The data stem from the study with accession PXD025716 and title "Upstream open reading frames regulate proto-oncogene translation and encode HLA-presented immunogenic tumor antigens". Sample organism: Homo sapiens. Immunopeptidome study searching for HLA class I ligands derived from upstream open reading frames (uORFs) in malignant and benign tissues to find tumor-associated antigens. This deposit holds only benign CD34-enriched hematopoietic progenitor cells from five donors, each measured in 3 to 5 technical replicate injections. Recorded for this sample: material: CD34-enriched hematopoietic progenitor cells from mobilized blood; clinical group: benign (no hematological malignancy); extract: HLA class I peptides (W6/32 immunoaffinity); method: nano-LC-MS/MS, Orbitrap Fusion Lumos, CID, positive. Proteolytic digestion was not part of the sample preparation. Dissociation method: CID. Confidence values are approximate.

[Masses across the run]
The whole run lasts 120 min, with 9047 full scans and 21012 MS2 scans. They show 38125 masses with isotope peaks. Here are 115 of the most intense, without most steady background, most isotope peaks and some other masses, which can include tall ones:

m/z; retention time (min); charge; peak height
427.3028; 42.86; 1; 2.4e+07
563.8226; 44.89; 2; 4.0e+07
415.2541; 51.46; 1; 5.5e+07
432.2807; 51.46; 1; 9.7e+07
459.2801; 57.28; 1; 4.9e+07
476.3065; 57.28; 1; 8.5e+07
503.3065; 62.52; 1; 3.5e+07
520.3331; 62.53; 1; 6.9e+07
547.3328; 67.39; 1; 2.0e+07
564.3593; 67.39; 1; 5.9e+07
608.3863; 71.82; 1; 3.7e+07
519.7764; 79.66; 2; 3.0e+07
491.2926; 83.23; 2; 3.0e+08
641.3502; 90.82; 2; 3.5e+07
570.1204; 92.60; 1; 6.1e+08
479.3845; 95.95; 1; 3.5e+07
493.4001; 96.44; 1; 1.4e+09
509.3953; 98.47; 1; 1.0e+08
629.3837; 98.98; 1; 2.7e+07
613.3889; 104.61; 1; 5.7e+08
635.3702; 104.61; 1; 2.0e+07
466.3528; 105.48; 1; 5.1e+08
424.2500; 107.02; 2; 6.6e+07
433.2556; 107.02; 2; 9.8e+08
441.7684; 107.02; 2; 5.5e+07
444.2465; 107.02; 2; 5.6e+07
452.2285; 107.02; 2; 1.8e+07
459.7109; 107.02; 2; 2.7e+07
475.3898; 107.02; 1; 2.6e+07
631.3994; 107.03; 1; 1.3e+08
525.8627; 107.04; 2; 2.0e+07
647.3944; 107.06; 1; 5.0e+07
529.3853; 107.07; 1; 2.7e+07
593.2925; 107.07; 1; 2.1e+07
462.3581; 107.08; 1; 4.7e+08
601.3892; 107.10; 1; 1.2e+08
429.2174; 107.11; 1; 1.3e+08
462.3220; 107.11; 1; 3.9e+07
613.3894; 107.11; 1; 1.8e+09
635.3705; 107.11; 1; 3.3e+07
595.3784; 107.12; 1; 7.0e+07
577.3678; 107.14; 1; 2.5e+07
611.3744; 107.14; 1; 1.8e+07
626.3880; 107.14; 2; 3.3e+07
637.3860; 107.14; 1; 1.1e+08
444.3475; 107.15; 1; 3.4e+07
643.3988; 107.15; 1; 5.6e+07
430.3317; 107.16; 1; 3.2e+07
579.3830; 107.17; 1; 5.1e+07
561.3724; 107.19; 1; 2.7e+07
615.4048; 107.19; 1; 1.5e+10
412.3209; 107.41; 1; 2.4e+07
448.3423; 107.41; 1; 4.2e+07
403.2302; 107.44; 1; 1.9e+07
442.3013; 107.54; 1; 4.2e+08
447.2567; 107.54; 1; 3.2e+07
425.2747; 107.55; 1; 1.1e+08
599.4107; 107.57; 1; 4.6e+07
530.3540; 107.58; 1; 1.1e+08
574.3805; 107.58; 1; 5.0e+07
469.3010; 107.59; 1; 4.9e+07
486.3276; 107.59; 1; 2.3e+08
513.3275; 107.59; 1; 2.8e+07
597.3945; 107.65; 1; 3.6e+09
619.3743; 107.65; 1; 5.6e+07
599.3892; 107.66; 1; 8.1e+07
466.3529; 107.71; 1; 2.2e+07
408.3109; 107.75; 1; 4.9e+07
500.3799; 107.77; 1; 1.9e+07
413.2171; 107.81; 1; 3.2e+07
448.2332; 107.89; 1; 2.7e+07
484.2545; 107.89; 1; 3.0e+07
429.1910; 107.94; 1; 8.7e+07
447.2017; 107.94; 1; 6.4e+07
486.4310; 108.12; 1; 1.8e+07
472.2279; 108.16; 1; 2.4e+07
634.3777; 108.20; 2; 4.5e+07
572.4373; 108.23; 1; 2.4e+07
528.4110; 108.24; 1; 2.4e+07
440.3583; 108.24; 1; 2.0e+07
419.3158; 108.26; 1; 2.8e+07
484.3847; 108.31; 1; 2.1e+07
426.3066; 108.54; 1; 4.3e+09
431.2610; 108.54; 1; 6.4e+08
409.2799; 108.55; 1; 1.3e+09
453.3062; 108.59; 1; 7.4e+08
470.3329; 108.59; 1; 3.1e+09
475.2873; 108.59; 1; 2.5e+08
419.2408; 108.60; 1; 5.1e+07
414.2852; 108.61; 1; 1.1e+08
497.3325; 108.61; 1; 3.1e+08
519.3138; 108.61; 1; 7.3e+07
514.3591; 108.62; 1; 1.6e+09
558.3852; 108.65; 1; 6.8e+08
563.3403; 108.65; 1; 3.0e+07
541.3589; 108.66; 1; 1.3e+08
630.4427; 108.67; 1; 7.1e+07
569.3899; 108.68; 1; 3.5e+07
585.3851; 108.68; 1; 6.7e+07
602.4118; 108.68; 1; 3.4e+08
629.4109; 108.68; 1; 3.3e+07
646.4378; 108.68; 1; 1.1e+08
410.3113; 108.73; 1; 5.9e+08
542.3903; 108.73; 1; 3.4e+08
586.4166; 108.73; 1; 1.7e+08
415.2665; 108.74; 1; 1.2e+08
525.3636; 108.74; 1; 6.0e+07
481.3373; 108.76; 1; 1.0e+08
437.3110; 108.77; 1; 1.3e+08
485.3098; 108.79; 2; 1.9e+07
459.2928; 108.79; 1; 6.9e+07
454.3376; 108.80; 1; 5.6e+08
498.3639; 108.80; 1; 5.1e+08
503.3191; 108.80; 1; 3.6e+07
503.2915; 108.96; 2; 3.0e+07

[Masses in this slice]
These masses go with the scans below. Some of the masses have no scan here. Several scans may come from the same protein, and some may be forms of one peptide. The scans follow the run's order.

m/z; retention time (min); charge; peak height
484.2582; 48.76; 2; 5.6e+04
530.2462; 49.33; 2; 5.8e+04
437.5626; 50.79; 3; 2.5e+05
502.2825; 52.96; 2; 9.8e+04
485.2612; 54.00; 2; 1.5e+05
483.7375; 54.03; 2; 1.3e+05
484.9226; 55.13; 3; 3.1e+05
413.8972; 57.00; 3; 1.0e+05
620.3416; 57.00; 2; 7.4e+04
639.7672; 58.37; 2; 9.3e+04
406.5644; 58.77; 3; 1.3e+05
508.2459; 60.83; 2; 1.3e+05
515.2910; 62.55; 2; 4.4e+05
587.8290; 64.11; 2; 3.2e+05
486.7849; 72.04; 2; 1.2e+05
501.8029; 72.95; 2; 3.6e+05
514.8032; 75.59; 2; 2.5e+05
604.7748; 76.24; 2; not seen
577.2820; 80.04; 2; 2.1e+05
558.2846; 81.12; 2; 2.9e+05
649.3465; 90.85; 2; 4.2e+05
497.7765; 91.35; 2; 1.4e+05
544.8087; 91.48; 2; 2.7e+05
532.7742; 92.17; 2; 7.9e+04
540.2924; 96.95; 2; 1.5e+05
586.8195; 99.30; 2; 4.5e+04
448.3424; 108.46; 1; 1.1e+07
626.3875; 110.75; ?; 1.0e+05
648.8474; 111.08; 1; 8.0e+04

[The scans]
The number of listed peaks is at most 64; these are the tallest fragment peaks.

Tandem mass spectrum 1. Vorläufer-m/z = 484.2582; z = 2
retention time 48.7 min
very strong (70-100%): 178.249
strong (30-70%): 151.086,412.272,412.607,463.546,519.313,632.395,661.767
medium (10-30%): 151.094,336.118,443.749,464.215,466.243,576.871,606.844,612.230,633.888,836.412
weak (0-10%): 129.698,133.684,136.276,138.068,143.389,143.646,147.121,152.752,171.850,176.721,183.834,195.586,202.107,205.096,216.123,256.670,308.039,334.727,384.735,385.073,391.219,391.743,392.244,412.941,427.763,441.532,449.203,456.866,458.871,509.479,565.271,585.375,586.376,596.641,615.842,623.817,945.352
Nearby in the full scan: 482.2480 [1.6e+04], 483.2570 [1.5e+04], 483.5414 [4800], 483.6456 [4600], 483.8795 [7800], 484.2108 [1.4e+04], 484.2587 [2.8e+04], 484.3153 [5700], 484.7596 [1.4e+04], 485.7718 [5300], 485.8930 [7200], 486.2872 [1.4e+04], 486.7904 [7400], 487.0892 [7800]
ID: DGYLKTSAL (confidence 0.75)
Assigned peaks:
- 336.12: b3
- 391.22: y4
- 449.20: b4
- 519.31: y5
- 632.40: y6
- 836.41: b8

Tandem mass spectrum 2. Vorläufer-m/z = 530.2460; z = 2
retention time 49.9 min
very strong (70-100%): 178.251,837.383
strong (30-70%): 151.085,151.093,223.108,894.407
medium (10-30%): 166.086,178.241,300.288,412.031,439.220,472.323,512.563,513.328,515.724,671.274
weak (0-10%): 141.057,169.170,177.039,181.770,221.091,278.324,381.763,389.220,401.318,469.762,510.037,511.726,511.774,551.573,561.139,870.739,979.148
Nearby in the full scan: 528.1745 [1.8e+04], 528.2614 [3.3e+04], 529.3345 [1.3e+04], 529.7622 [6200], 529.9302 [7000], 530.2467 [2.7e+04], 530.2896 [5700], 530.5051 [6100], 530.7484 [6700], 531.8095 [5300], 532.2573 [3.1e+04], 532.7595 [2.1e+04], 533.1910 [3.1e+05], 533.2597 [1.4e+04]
ID: KLM[Oxidation]ETSMGF (confidence 0.90)
Assigned peaks:
- 166.09: y1
- 223.11: y2
- 389.22: b3
- 671.27: y6
- 837.38: b7
- 894.41: b8

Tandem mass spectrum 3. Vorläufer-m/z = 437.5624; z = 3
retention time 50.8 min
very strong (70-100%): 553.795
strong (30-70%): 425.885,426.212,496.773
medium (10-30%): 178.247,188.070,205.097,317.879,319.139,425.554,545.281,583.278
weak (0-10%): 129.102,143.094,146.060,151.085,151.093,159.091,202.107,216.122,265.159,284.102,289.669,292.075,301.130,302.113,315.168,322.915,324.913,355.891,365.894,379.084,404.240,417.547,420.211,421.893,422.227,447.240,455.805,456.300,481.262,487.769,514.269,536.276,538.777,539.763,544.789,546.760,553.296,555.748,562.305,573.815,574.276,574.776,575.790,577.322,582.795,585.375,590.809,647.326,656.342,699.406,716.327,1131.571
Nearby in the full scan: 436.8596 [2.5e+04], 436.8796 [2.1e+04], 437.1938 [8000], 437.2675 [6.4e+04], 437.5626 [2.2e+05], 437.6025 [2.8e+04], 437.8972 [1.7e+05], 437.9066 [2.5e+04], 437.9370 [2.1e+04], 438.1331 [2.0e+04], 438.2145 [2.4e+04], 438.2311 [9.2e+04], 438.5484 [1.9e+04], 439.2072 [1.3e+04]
ID: KSFSKSDLVNW (confidence 0.90)
Assigned peaks:
- 159.09: imm W
- 205.10: y1
- 289.67: b5 2+
- 301.13: y2-H2O
- 302.11: y2-NH3
- 319.14: y2
- 447.24: b8 2+
- 487.77: b9-H2O 2+
- 496.77: b9 2+
- 514.27: y4-NH3
- 539.76: y9-NH3 2+
- 544.79: b10-H2O 2+
- 545.28: b10-NH3 2+
- 553.80: b10 2+
- 583.28: y10-NH3 2+
- 716.33: y6-NH3

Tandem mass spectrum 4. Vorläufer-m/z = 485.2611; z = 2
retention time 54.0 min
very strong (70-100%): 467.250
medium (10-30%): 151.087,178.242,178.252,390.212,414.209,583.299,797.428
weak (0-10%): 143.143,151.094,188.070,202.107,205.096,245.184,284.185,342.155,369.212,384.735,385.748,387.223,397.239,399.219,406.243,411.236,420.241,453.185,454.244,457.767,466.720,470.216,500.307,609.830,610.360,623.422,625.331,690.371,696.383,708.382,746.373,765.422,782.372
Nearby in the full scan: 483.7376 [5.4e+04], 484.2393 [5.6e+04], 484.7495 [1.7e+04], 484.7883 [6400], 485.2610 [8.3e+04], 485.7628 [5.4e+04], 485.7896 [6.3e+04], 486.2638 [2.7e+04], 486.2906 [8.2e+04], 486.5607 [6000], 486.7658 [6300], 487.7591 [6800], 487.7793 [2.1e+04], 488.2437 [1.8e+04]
ID: ATTILQHW (confidence 0.99)
Assigned peaks:
- 205.10: y1
- 342.16: y2
- 369.21: b4-H2O
- 387.22: b4
- 390.21: y6-H2O 2+
- 399.22: y6 2+
- 453.19: y3-NH3
- 470.22: y3
- 500.31: b5
- 583.30: y4
- 610.36: b6-H2O
- 696.38: y5
- 765.42: b7
- 797.43: y6

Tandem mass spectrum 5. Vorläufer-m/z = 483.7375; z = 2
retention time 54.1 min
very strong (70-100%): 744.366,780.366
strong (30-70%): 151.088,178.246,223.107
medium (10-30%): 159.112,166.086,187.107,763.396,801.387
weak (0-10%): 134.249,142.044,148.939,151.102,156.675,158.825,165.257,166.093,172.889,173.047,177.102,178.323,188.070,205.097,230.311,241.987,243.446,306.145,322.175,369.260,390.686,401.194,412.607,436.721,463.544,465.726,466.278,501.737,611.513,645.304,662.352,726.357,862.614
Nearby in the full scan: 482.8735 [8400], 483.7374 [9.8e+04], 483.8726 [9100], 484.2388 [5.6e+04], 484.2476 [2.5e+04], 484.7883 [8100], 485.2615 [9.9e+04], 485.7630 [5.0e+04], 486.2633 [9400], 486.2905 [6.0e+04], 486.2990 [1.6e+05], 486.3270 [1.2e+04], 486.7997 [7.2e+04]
ID: SVSSHFVGF (confidence 0.99)
Assigned peaks:
- 159.11: a2
- 166.09: y1
- 187.11: b2
- 205.10: y2-H2O
- 223.11: y2
- 322.18: y3
- 390.69: y7 2+
- 401.19: b8 2+
- 645.30: b6
- 726.36: b7-H2O
- 744.37: b7
- 780.37: y7
- 801.39: b8

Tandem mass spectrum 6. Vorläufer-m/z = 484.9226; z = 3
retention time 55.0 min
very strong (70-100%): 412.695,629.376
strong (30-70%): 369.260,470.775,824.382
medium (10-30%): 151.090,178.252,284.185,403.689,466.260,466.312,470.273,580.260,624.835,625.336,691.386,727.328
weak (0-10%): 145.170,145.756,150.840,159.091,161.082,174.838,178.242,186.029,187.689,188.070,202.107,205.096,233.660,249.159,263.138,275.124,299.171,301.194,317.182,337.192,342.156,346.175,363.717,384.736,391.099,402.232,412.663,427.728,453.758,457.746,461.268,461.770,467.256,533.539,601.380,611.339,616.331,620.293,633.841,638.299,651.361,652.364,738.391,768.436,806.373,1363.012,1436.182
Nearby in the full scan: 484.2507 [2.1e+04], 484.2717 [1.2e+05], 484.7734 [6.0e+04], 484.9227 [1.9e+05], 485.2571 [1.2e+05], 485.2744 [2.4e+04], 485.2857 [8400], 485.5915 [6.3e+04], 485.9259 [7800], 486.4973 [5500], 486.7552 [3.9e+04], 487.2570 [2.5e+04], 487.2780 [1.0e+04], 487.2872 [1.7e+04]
ID: RVLPYPFTHHW (confidence 0.99)
Assigned peaks:
- 159.09: imm W
- 205.10: y1
- 233.66: b4 2+
- 275.12: int HH
- 342.16: y2
- 346.18: int PFT
- 363.72: b6 2+
- 369.26: b3
- 403.69: y6-H2O 2+
- 412.70: y6 2+
- 466.31: b4
- 580.26: y4
- 601.38: a5
- 620.29: int PFTHH
- 624.84: b10 2+
- 625.34: b10 2+ isotope
- 629.38: b5
- 727.33: y5
- 806.37: y6-H2O
- 824.38: y6

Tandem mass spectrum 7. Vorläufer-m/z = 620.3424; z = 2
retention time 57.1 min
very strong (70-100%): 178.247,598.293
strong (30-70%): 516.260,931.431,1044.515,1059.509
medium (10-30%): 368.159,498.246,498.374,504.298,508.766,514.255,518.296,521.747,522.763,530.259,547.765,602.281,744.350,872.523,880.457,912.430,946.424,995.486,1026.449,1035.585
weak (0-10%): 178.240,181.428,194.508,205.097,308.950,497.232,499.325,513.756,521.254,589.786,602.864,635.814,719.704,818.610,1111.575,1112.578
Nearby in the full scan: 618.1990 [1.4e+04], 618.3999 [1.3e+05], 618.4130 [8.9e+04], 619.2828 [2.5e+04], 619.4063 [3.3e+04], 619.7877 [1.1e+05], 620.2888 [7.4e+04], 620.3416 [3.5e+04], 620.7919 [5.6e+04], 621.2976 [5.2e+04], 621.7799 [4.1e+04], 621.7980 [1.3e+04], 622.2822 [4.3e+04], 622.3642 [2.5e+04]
ID: KIKEPLYYW (confidence 0.90)
Assigned peaks:
- 205.10: y1
- 368.16: y2
- 499.33: b4
- 518.30: b8 2+
- 872.52: b7
- 1035.59: b8
- 1111.58: y8
- 1112.58: y8 isotope

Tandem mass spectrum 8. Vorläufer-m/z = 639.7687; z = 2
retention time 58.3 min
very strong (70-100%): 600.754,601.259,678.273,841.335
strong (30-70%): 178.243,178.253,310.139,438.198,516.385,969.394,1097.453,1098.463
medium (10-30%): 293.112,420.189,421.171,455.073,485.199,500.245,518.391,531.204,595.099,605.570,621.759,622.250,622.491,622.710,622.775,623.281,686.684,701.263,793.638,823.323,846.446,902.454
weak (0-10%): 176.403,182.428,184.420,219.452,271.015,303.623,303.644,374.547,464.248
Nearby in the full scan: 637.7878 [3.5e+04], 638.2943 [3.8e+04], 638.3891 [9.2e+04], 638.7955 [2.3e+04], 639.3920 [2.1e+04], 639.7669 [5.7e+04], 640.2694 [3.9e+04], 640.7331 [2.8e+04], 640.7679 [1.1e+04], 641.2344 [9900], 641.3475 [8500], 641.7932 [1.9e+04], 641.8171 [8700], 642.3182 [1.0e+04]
ID: QTDADFYQQY (confidence 0.99)
Assigned peaks:
- 293.11: y2-NH3
- 310.14: y2
- 420.19: y3-H2O
- 421.17: y3-NH3
- 438.20: y3
- 531.20: b5
- 601.26: y4
- 678.27: b6
- 823.32: b7-H2O
- 841.34: b7
- 969.39: b8
- 1097.45: b9
- 1098.46: b9 isotope

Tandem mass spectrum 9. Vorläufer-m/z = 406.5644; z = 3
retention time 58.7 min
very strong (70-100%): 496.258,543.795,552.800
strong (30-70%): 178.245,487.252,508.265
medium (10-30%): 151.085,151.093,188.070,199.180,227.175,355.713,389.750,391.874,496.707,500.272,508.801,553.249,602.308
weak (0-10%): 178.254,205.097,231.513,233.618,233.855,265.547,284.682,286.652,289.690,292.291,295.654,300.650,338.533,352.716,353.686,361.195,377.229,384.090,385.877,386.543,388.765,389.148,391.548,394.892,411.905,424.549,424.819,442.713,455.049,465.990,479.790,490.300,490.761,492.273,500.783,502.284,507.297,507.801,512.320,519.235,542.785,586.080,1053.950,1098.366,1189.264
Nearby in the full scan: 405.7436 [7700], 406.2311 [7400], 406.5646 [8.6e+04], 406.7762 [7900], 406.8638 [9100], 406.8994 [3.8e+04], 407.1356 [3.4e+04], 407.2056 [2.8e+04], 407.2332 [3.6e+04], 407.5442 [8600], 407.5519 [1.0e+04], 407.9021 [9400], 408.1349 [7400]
ID: ILREPTFRW (confidence 0.99)
Assigned peaks:
- 199.18: a2
- 205.10: y1
- 227.18: b2
- 353.69: y5 2+
- 355.71: b6 2+
- 361.20: y2
- 487.25: y7-H2O 2+
- 496.26: y7 2+
- 507.30: b8 2+
- 507.80: b8 2+ isotope
- 508.27: y3
- 512.32: b4
- 543.80: y8-H2O 2+
- 552.80: y8 2+

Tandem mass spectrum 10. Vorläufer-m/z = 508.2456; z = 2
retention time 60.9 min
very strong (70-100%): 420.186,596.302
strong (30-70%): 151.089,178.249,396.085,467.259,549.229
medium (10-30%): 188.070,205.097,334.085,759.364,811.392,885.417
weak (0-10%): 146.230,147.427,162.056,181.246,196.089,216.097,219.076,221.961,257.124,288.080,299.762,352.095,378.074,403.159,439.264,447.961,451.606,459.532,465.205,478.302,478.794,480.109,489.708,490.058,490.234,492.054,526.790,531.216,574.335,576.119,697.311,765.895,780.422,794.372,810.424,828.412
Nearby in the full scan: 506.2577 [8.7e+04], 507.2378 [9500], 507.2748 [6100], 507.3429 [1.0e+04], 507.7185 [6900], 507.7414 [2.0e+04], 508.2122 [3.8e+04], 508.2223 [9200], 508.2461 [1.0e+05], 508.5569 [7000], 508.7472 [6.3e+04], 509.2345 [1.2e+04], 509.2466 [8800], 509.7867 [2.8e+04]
ID: AANPIESQW (confidence 0.99)
Assigned peaks:
- 205.10: y1
- 216.10: int SQ
- 257.12: b3
- 403.16: y3-NH3
- 420.19: y3
- 439.26: a5
- 467.26: b5
- 531.22: y4-H2O
- 549.23: y4
- 596.30: b6
- 759.36: y6
- 794.37: b8-NH3
- 811.39: b8

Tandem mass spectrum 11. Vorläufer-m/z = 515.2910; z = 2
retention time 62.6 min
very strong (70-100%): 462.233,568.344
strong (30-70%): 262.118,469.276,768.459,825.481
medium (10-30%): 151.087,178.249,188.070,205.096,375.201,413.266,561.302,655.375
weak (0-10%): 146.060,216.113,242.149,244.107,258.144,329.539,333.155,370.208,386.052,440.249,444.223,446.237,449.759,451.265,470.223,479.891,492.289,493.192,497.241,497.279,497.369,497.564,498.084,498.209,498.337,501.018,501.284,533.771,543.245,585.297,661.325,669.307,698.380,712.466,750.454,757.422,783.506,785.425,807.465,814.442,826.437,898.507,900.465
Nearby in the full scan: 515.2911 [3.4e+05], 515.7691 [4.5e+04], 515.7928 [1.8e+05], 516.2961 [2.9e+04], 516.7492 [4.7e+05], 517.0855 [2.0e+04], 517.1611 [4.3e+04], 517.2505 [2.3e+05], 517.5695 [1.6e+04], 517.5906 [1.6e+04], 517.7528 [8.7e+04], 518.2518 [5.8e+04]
ID: KSGPVVSLGW (confidence 0.99)
Assigned peaks:
- 205.10: y1
- 244.11: y2-H2O
- 258.14: int SLG
- 262.12: y2
- 370.21: b4
- 375.20: y3
- 444.22: y4-H2O
- 451.27: b5-H2O
- 462.23: y4
- 469.28: b5
- 561.30: y5
- 568.34: b6
- 655.38: b7
- 750.45: b8-H2O
- 757.42: y7
- 768.46: b8
- 807.47: b9-H2O
- 814.44: y8
- 825.48: b9

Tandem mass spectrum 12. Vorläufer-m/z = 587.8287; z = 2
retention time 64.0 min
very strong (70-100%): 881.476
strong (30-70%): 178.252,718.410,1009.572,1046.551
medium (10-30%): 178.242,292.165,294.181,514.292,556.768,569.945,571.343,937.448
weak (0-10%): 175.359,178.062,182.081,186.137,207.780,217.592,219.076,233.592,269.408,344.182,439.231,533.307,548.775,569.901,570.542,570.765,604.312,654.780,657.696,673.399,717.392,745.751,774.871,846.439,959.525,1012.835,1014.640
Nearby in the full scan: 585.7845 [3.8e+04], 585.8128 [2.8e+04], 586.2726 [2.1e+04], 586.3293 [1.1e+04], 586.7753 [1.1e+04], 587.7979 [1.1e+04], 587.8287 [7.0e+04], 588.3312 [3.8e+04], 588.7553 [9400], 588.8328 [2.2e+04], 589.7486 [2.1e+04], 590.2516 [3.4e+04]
ID: KSIELFYKF (confidence 0.99)
Assigned peaks:
- 292.17: int YK
- 294.18: y2
- 439.23: y3-H2O
- 571.34: b5
- 604.31: y4
- 717.39: y5
- 718.41: b6
- 846.44: y6
- 881.48: b7
- 959.53: y7
- 1009.57: b8
- 1046.55: y8

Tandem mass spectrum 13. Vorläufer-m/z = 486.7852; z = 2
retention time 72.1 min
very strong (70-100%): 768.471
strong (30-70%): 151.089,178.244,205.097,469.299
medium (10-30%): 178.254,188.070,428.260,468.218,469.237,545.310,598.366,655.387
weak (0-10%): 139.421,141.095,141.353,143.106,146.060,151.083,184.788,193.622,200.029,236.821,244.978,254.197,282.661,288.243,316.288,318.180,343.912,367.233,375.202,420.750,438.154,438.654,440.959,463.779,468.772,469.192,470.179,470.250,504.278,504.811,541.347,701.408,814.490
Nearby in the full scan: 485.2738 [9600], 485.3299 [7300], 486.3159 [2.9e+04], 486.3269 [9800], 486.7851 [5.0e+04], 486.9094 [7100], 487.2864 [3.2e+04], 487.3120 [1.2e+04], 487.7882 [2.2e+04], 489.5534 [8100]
ID: GTLRLGGLW (confidence 0.99)
Assigned peaks:
- 205.10: y1
- 318.18: y2
- 375.20: y3
- 428.26: b4
- 541.35: b5
- 545.31: y5
- 598.37: b6
- 655.39: b7
- 701.41: y6
- 768.47: b8
- 814.49: y7

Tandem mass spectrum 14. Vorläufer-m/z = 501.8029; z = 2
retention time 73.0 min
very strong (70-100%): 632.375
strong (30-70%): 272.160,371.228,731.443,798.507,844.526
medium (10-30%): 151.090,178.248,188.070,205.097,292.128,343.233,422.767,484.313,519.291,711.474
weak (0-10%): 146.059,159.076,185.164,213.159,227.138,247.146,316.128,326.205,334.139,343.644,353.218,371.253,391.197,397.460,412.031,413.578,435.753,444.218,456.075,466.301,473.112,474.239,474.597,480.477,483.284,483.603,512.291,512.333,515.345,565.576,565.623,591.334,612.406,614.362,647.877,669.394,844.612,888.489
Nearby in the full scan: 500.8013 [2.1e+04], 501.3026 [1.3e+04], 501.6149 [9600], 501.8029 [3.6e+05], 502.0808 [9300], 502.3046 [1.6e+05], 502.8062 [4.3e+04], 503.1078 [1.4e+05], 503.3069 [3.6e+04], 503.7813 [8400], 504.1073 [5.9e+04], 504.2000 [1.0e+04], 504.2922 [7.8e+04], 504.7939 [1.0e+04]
ID: SALVLKVSW (confidence 0.99)
Assigned peaks:
- 159.08: b2
- 185.16: int LV-CO
- 205.10: y1
- 213.16: int LV
- 272.16: b3
- 292.13: y2
- 343.23: a4
- 353.22: b4-H2O
- 371.23: b4
- 391.20: y3
- 422.77: y7 2+
- 466.30: b5-H2O
- 484.31: b5
- 519.29: y4
- 612.41: b6
- 614.36: y5-H2O
- 632.38: y5
- 711.47: b7
- 731.44: y6
- 798.51: b8
- 844.53: y7

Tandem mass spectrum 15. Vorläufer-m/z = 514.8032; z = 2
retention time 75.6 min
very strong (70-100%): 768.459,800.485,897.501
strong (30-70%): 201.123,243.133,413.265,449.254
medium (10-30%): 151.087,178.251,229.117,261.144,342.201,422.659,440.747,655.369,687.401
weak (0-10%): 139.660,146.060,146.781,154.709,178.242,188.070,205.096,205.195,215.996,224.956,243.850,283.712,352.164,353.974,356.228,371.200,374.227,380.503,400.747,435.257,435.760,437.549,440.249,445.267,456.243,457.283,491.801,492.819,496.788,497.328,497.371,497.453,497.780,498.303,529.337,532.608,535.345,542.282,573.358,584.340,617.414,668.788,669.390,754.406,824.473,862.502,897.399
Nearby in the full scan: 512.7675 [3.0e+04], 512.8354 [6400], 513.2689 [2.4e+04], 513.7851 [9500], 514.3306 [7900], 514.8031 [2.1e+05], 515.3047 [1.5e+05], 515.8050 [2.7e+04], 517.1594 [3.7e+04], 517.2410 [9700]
ID: DILNKALEL (confidence 0.99)
Assigned peaks:
- 201.12: a2
- 229.12: b2
- 243.13: y2-H2O
- 261.14: y2
- 342.20: b3
- 356.23: int LNK
- 374.23: y3
- 400.75: y7 2+
- 440.25: b8-H2O 2+
- 445.27: y4
- 449.25: b8 2+
- 456.24: b4
- 457.28: y8 2+
- 573.36: y5
- 584.34: b5
- 655.37: b6
- 669.39: y6-H2O
- 687.40: y6
- 768.46: b7
- 800.49: y7
- 897.50: b8

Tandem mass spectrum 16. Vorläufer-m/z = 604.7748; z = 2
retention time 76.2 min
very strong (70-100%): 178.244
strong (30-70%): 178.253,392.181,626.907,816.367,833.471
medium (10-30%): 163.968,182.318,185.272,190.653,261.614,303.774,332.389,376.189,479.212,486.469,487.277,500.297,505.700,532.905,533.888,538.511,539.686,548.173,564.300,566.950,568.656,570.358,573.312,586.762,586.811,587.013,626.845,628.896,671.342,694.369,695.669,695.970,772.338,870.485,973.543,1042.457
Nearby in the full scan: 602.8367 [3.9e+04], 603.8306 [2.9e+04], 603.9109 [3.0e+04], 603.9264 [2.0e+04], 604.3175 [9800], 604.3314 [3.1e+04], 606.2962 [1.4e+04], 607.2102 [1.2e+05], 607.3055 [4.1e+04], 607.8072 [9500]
ID: unidentified

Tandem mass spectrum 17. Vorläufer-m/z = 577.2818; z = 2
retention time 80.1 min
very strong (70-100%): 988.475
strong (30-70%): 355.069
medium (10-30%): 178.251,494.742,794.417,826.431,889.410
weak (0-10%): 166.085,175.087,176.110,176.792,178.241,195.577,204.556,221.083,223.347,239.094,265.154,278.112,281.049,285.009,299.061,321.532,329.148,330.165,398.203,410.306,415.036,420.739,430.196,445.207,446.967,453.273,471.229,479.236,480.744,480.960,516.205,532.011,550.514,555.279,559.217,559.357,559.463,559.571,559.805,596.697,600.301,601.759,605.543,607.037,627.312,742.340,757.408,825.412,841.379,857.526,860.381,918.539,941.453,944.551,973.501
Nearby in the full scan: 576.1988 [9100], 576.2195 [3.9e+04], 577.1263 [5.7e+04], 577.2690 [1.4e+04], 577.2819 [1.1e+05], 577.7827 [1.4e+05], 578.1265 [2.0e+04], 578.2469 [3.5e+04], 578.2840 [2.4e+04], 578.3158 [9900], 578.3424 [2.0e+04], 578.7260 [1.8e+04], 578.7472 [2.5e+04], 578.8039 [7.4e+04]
ID: KSFTYDFVF (confidence 0.95)
Assigned peaks:
- 166.09: y1
- 265.15: y2
- 445.21: b7 2+
- 494.74: b8 2+
- 627.31: b5
- 742.34: b6
- 889.41: b7
- 988.48: b8
Looks chimeric with: TLDPQTGLFY, 2+, precursor 577.79. Ions: y2 329.15, b3 330.17, b5 555.28, y5 600.30, y7 825.41, b8 826.43, b9 973.50

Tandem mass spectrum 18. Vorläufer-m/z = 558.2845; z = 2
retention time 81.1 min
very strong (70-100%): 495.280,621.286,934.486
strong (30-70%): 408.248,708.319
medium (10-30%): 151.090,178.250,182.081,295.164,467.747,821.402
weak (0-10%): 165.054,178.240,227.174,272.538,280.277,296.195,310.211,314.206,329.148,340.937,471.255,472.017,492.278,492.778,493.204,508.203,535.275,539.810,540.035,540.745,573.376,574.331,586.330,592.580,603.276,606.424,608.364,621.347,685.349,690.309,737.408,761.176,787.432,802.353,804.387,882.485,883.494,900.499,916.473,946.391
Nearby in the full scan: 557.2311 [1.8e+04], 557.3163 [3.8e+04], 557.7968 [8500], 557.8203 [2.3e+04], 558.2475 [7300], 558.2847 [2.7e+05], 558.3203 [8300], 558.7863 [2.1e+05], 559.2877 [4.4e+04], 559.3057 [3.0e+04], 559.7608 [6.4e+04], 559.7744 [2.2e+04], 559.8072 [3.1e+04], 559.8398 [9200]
ID: YSQELSLLY (confidence 0.99)
Assigned peaks:
- 182.08: y1
- 227.17: int LL
- 295.16: y2
- 296.20: int LSL-H2O
- 314.21: int LSL
- 408.25: y3
- 495.28: y4
- 508.20: b4
- 603.28: b5-H2O
- 608.36: y5
- 621.29: b5
- 690.31: b6-H2O
- 708.32: b6
- 737.41: y6
- 821.40: b7
- 916.47: b8-H2O
- 934.49: b8

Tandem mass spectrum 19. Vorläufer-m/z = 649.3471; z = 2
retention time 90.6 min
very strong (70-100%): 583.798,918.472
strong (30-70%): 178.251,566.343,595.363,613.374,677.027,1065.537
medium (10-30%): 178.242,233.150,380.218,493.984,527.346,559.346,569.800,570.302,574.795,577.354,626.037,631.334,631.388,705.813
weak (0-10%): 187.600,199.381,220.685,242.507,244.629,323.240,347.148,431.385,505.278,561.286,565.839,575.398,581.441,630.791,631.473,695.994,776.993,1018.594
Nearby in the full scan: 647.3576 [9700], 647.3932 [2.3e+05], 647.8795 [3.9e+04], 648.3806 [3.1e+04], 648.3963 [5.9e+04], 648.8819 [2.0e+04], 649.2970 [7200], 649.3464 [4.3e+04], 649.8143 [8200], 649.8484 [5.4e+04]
ID: unidentified

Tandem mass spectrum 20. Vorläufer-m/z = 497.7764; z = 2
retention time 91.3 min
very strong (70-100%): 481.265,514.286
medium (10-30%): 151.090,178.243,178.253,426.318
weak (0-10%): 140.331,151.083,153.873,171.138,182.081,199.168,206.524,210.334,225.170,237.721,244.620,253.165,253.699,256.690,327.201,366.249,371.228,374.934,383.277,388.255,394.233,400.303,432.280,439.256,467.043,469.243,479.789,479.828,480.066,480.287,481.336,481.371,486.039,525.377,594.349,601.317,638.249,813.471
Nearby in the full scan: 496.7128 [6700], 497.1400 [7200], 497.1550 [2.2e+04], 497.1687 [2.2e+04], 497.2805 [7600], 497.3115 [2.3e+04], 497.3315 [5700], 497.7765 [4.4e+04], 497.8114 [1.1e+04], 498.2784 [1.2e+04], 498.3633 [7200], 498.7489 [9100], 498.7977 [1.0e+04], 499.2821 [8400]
ID: GTELLSLVY (confidence 0.99)
Assigned peaks:
- 182.08: y1
- 394.23: y3
- 481.27: y4
- 514.29: b5
- 594.35: y5
- 601.32: b6
- 813.47: b8

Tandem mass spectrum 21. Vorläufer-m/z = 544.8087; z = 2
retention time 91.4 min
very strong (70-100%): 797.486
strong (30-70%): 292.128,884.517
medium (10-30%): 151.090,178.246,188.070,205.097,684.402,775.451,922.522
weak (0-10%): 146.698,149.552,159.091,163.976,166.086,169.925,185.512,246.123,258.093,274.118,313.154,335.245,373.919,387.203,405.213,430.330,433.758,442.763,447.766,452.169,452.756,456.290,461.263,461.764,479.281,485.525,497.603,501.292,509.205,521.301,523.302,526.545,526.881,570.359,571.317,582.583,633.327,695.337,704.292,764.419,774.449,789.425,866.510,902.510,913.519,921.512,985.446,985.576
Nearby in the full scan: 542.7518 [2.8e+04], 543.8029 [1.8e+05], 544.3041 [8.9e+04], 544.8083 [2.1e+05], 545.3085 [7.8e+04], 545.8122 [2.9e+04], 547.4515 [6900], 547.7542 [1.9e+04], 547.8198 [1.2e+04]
ID: VSIRDILSW (confidence 0.99)
Assigned peaks:
- 159.09: imm W
- 205.10: y1
- 274.12: y2-H2O
- 292.13: y2
- 387.20: y3-H2O
- 405.21: y3
- 433.76: b8-H2O 2+
- 442.76: b8 2+
- 456.29: b4
- 571.32: b5
- 633.33: y5
- 684.40: b6
- 789.43: y6
- 797.49: b7
- 866.51: b8-H2O
- 884.52: b8
- 902.51: y7

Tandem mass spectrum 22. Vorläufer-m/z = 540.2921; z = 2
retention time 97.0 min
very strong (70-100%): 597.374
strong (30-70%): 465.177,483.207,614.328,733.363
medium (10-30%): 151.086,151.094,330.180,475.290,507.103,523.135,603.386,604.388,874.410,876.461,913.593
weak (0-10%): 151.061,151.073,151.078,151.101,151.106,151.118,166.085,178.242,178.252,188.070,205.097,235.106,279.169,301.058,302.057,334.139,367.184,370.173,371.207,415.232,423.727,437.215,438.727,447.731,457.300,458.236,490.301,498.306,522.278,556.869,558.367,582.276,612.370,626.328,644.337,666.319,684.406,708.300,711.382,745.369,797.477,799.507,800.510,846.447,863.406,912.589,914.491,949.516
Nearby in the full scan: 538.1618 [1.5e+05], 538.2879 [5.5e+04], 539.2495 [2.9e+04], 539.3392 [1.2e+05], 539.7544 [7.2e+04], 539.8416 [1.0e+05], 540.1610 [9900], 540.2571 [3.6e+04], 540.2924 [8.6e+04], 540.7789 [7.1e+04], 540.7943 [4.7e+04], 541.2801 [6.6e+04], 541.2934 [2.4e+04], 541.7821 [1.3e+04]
ID: VVWLVSETF (confidence 0.95)
Assigned peaks:
- 166.09: y1
- 483.21: y4
- 498.31: b4
- 582.28: y5
- 597.37: b5
- 684.41: b6
- 914.49: b8
Looks chimeric with: LAWSGVMEW, 2+, precursor 539.76. Ions: y1 205.10, y2 334.14, b3 371.21, b4 458.24, y3 465.18, b6 614.33, y6 708.30, b7 745.37, b8 874.41

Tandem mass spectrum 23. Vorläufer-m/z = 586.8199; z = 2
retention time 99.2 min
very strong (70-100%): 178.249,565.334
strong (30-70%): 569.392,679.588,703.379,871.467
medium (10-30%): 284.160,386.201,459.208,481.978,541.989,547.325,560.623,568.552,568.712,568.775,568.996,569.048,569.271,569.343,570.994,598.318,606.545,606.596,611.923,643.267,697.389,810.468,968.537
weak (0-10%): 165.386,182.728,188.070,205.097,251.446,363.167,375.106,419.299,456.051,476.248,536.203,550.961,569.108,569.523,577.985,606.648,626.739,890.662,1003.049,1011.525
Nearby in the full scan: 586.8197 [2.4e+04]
ID: STLPALNLASW (confidence 0.99)
Assigned peaks:
- 205.10: y1
- 284.16: b3-H2O
- 363.17: y3
- 386.20: int NLAS
- 476.25: y4
- 565.33: b6-H2O
- 697.39: b7
- 703.38: y6
- 810.47: b8
- 871.47: y8
- 968.54: b10

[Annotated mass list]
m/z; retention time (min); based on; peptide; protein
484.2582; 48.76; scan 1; DGYLKTSAL (uncertain); PRKDC, if the peptide is right
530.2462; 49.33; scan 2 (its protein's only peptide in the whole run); KLM[Oxidation]ETSMGF; MGA (rests on one peptide)
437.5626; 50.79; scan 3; KSFSKSDLVNW; NRDC
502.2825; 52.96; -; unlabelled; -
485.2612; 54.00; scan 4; ATTILQHW; PRKDC
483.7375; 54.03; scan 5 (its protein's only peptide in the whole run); SVSSHFVGF; SQLE (rests on one peptide)
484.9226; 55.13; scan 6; RVLPYPFTHHW; UTP14A
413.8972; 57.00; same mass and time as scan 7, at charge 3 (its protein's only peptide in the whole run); KIKEPLYYW; NUDCD1 (rests on one peptide)
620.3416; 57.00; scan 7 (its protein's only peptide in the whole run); KIKEPLYYW; NUDCD1 (rests on one peptide)
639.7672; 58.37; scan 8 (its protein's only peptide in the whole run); QTDADFYQQY; ZBTB17 (rests on one peptide)
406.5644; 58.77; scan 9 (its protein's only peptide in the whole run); ILREPTFRW; KMT2A (or a close relative) (rests on one peptide)
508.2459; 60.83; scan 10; AANPIESQW; MCM4
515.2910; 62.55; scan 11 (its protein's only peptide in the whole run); KSGPVVSLGW; VPS16 (rests on one peptide)
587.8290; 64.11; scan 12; KSIELFYKF; PRKDC
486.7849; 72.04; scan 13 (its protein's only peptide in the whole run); GTLRLGGLW; TAP2 (rests on one peptide)
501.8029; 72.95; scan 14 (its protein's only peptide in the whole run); SALVLKVSW; RB1 (rests on one peptide)
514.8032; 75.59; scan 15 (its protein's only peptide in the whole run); DILNKALEL; FNTA (rests on one peptide)
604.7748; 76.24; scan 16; unlabelled; -
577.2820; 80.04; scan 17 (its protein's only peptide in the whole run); KSFTYDFVF; KIF4B (or a close relative) (rests on one peptide)
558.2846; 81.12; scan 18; YSQELSLLY; PRKDC
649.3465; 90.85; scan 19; unlabelled; -
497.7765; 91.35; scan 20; GTELLSLVY; PRKDC
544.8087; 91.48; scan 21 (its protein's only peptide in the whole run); VSIRDILSW; MDN1 (rests on one peptide)
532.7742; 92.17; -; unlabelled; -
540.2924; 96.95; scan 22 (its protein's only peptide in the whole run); VVWLVSETF; PI4K2B (rests on one peptide)
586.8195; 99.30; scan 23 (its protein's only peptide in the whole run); STLPALNLASW; MPO (rests on one peptide)
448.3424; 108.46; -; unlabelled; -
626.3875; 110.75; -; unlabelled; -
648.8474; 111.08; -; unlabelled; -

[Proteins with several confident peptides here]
- Scans 4, 12, 18 and 20: 4 peptides of DNA-dependent protein kinase catalytic subunit (PRKDC, P78527). These scans cover residues 1186-1194, 1480-1488, 1619-1626 and 3082-3090 of its 4128 residues. Scan 1 may belong here too.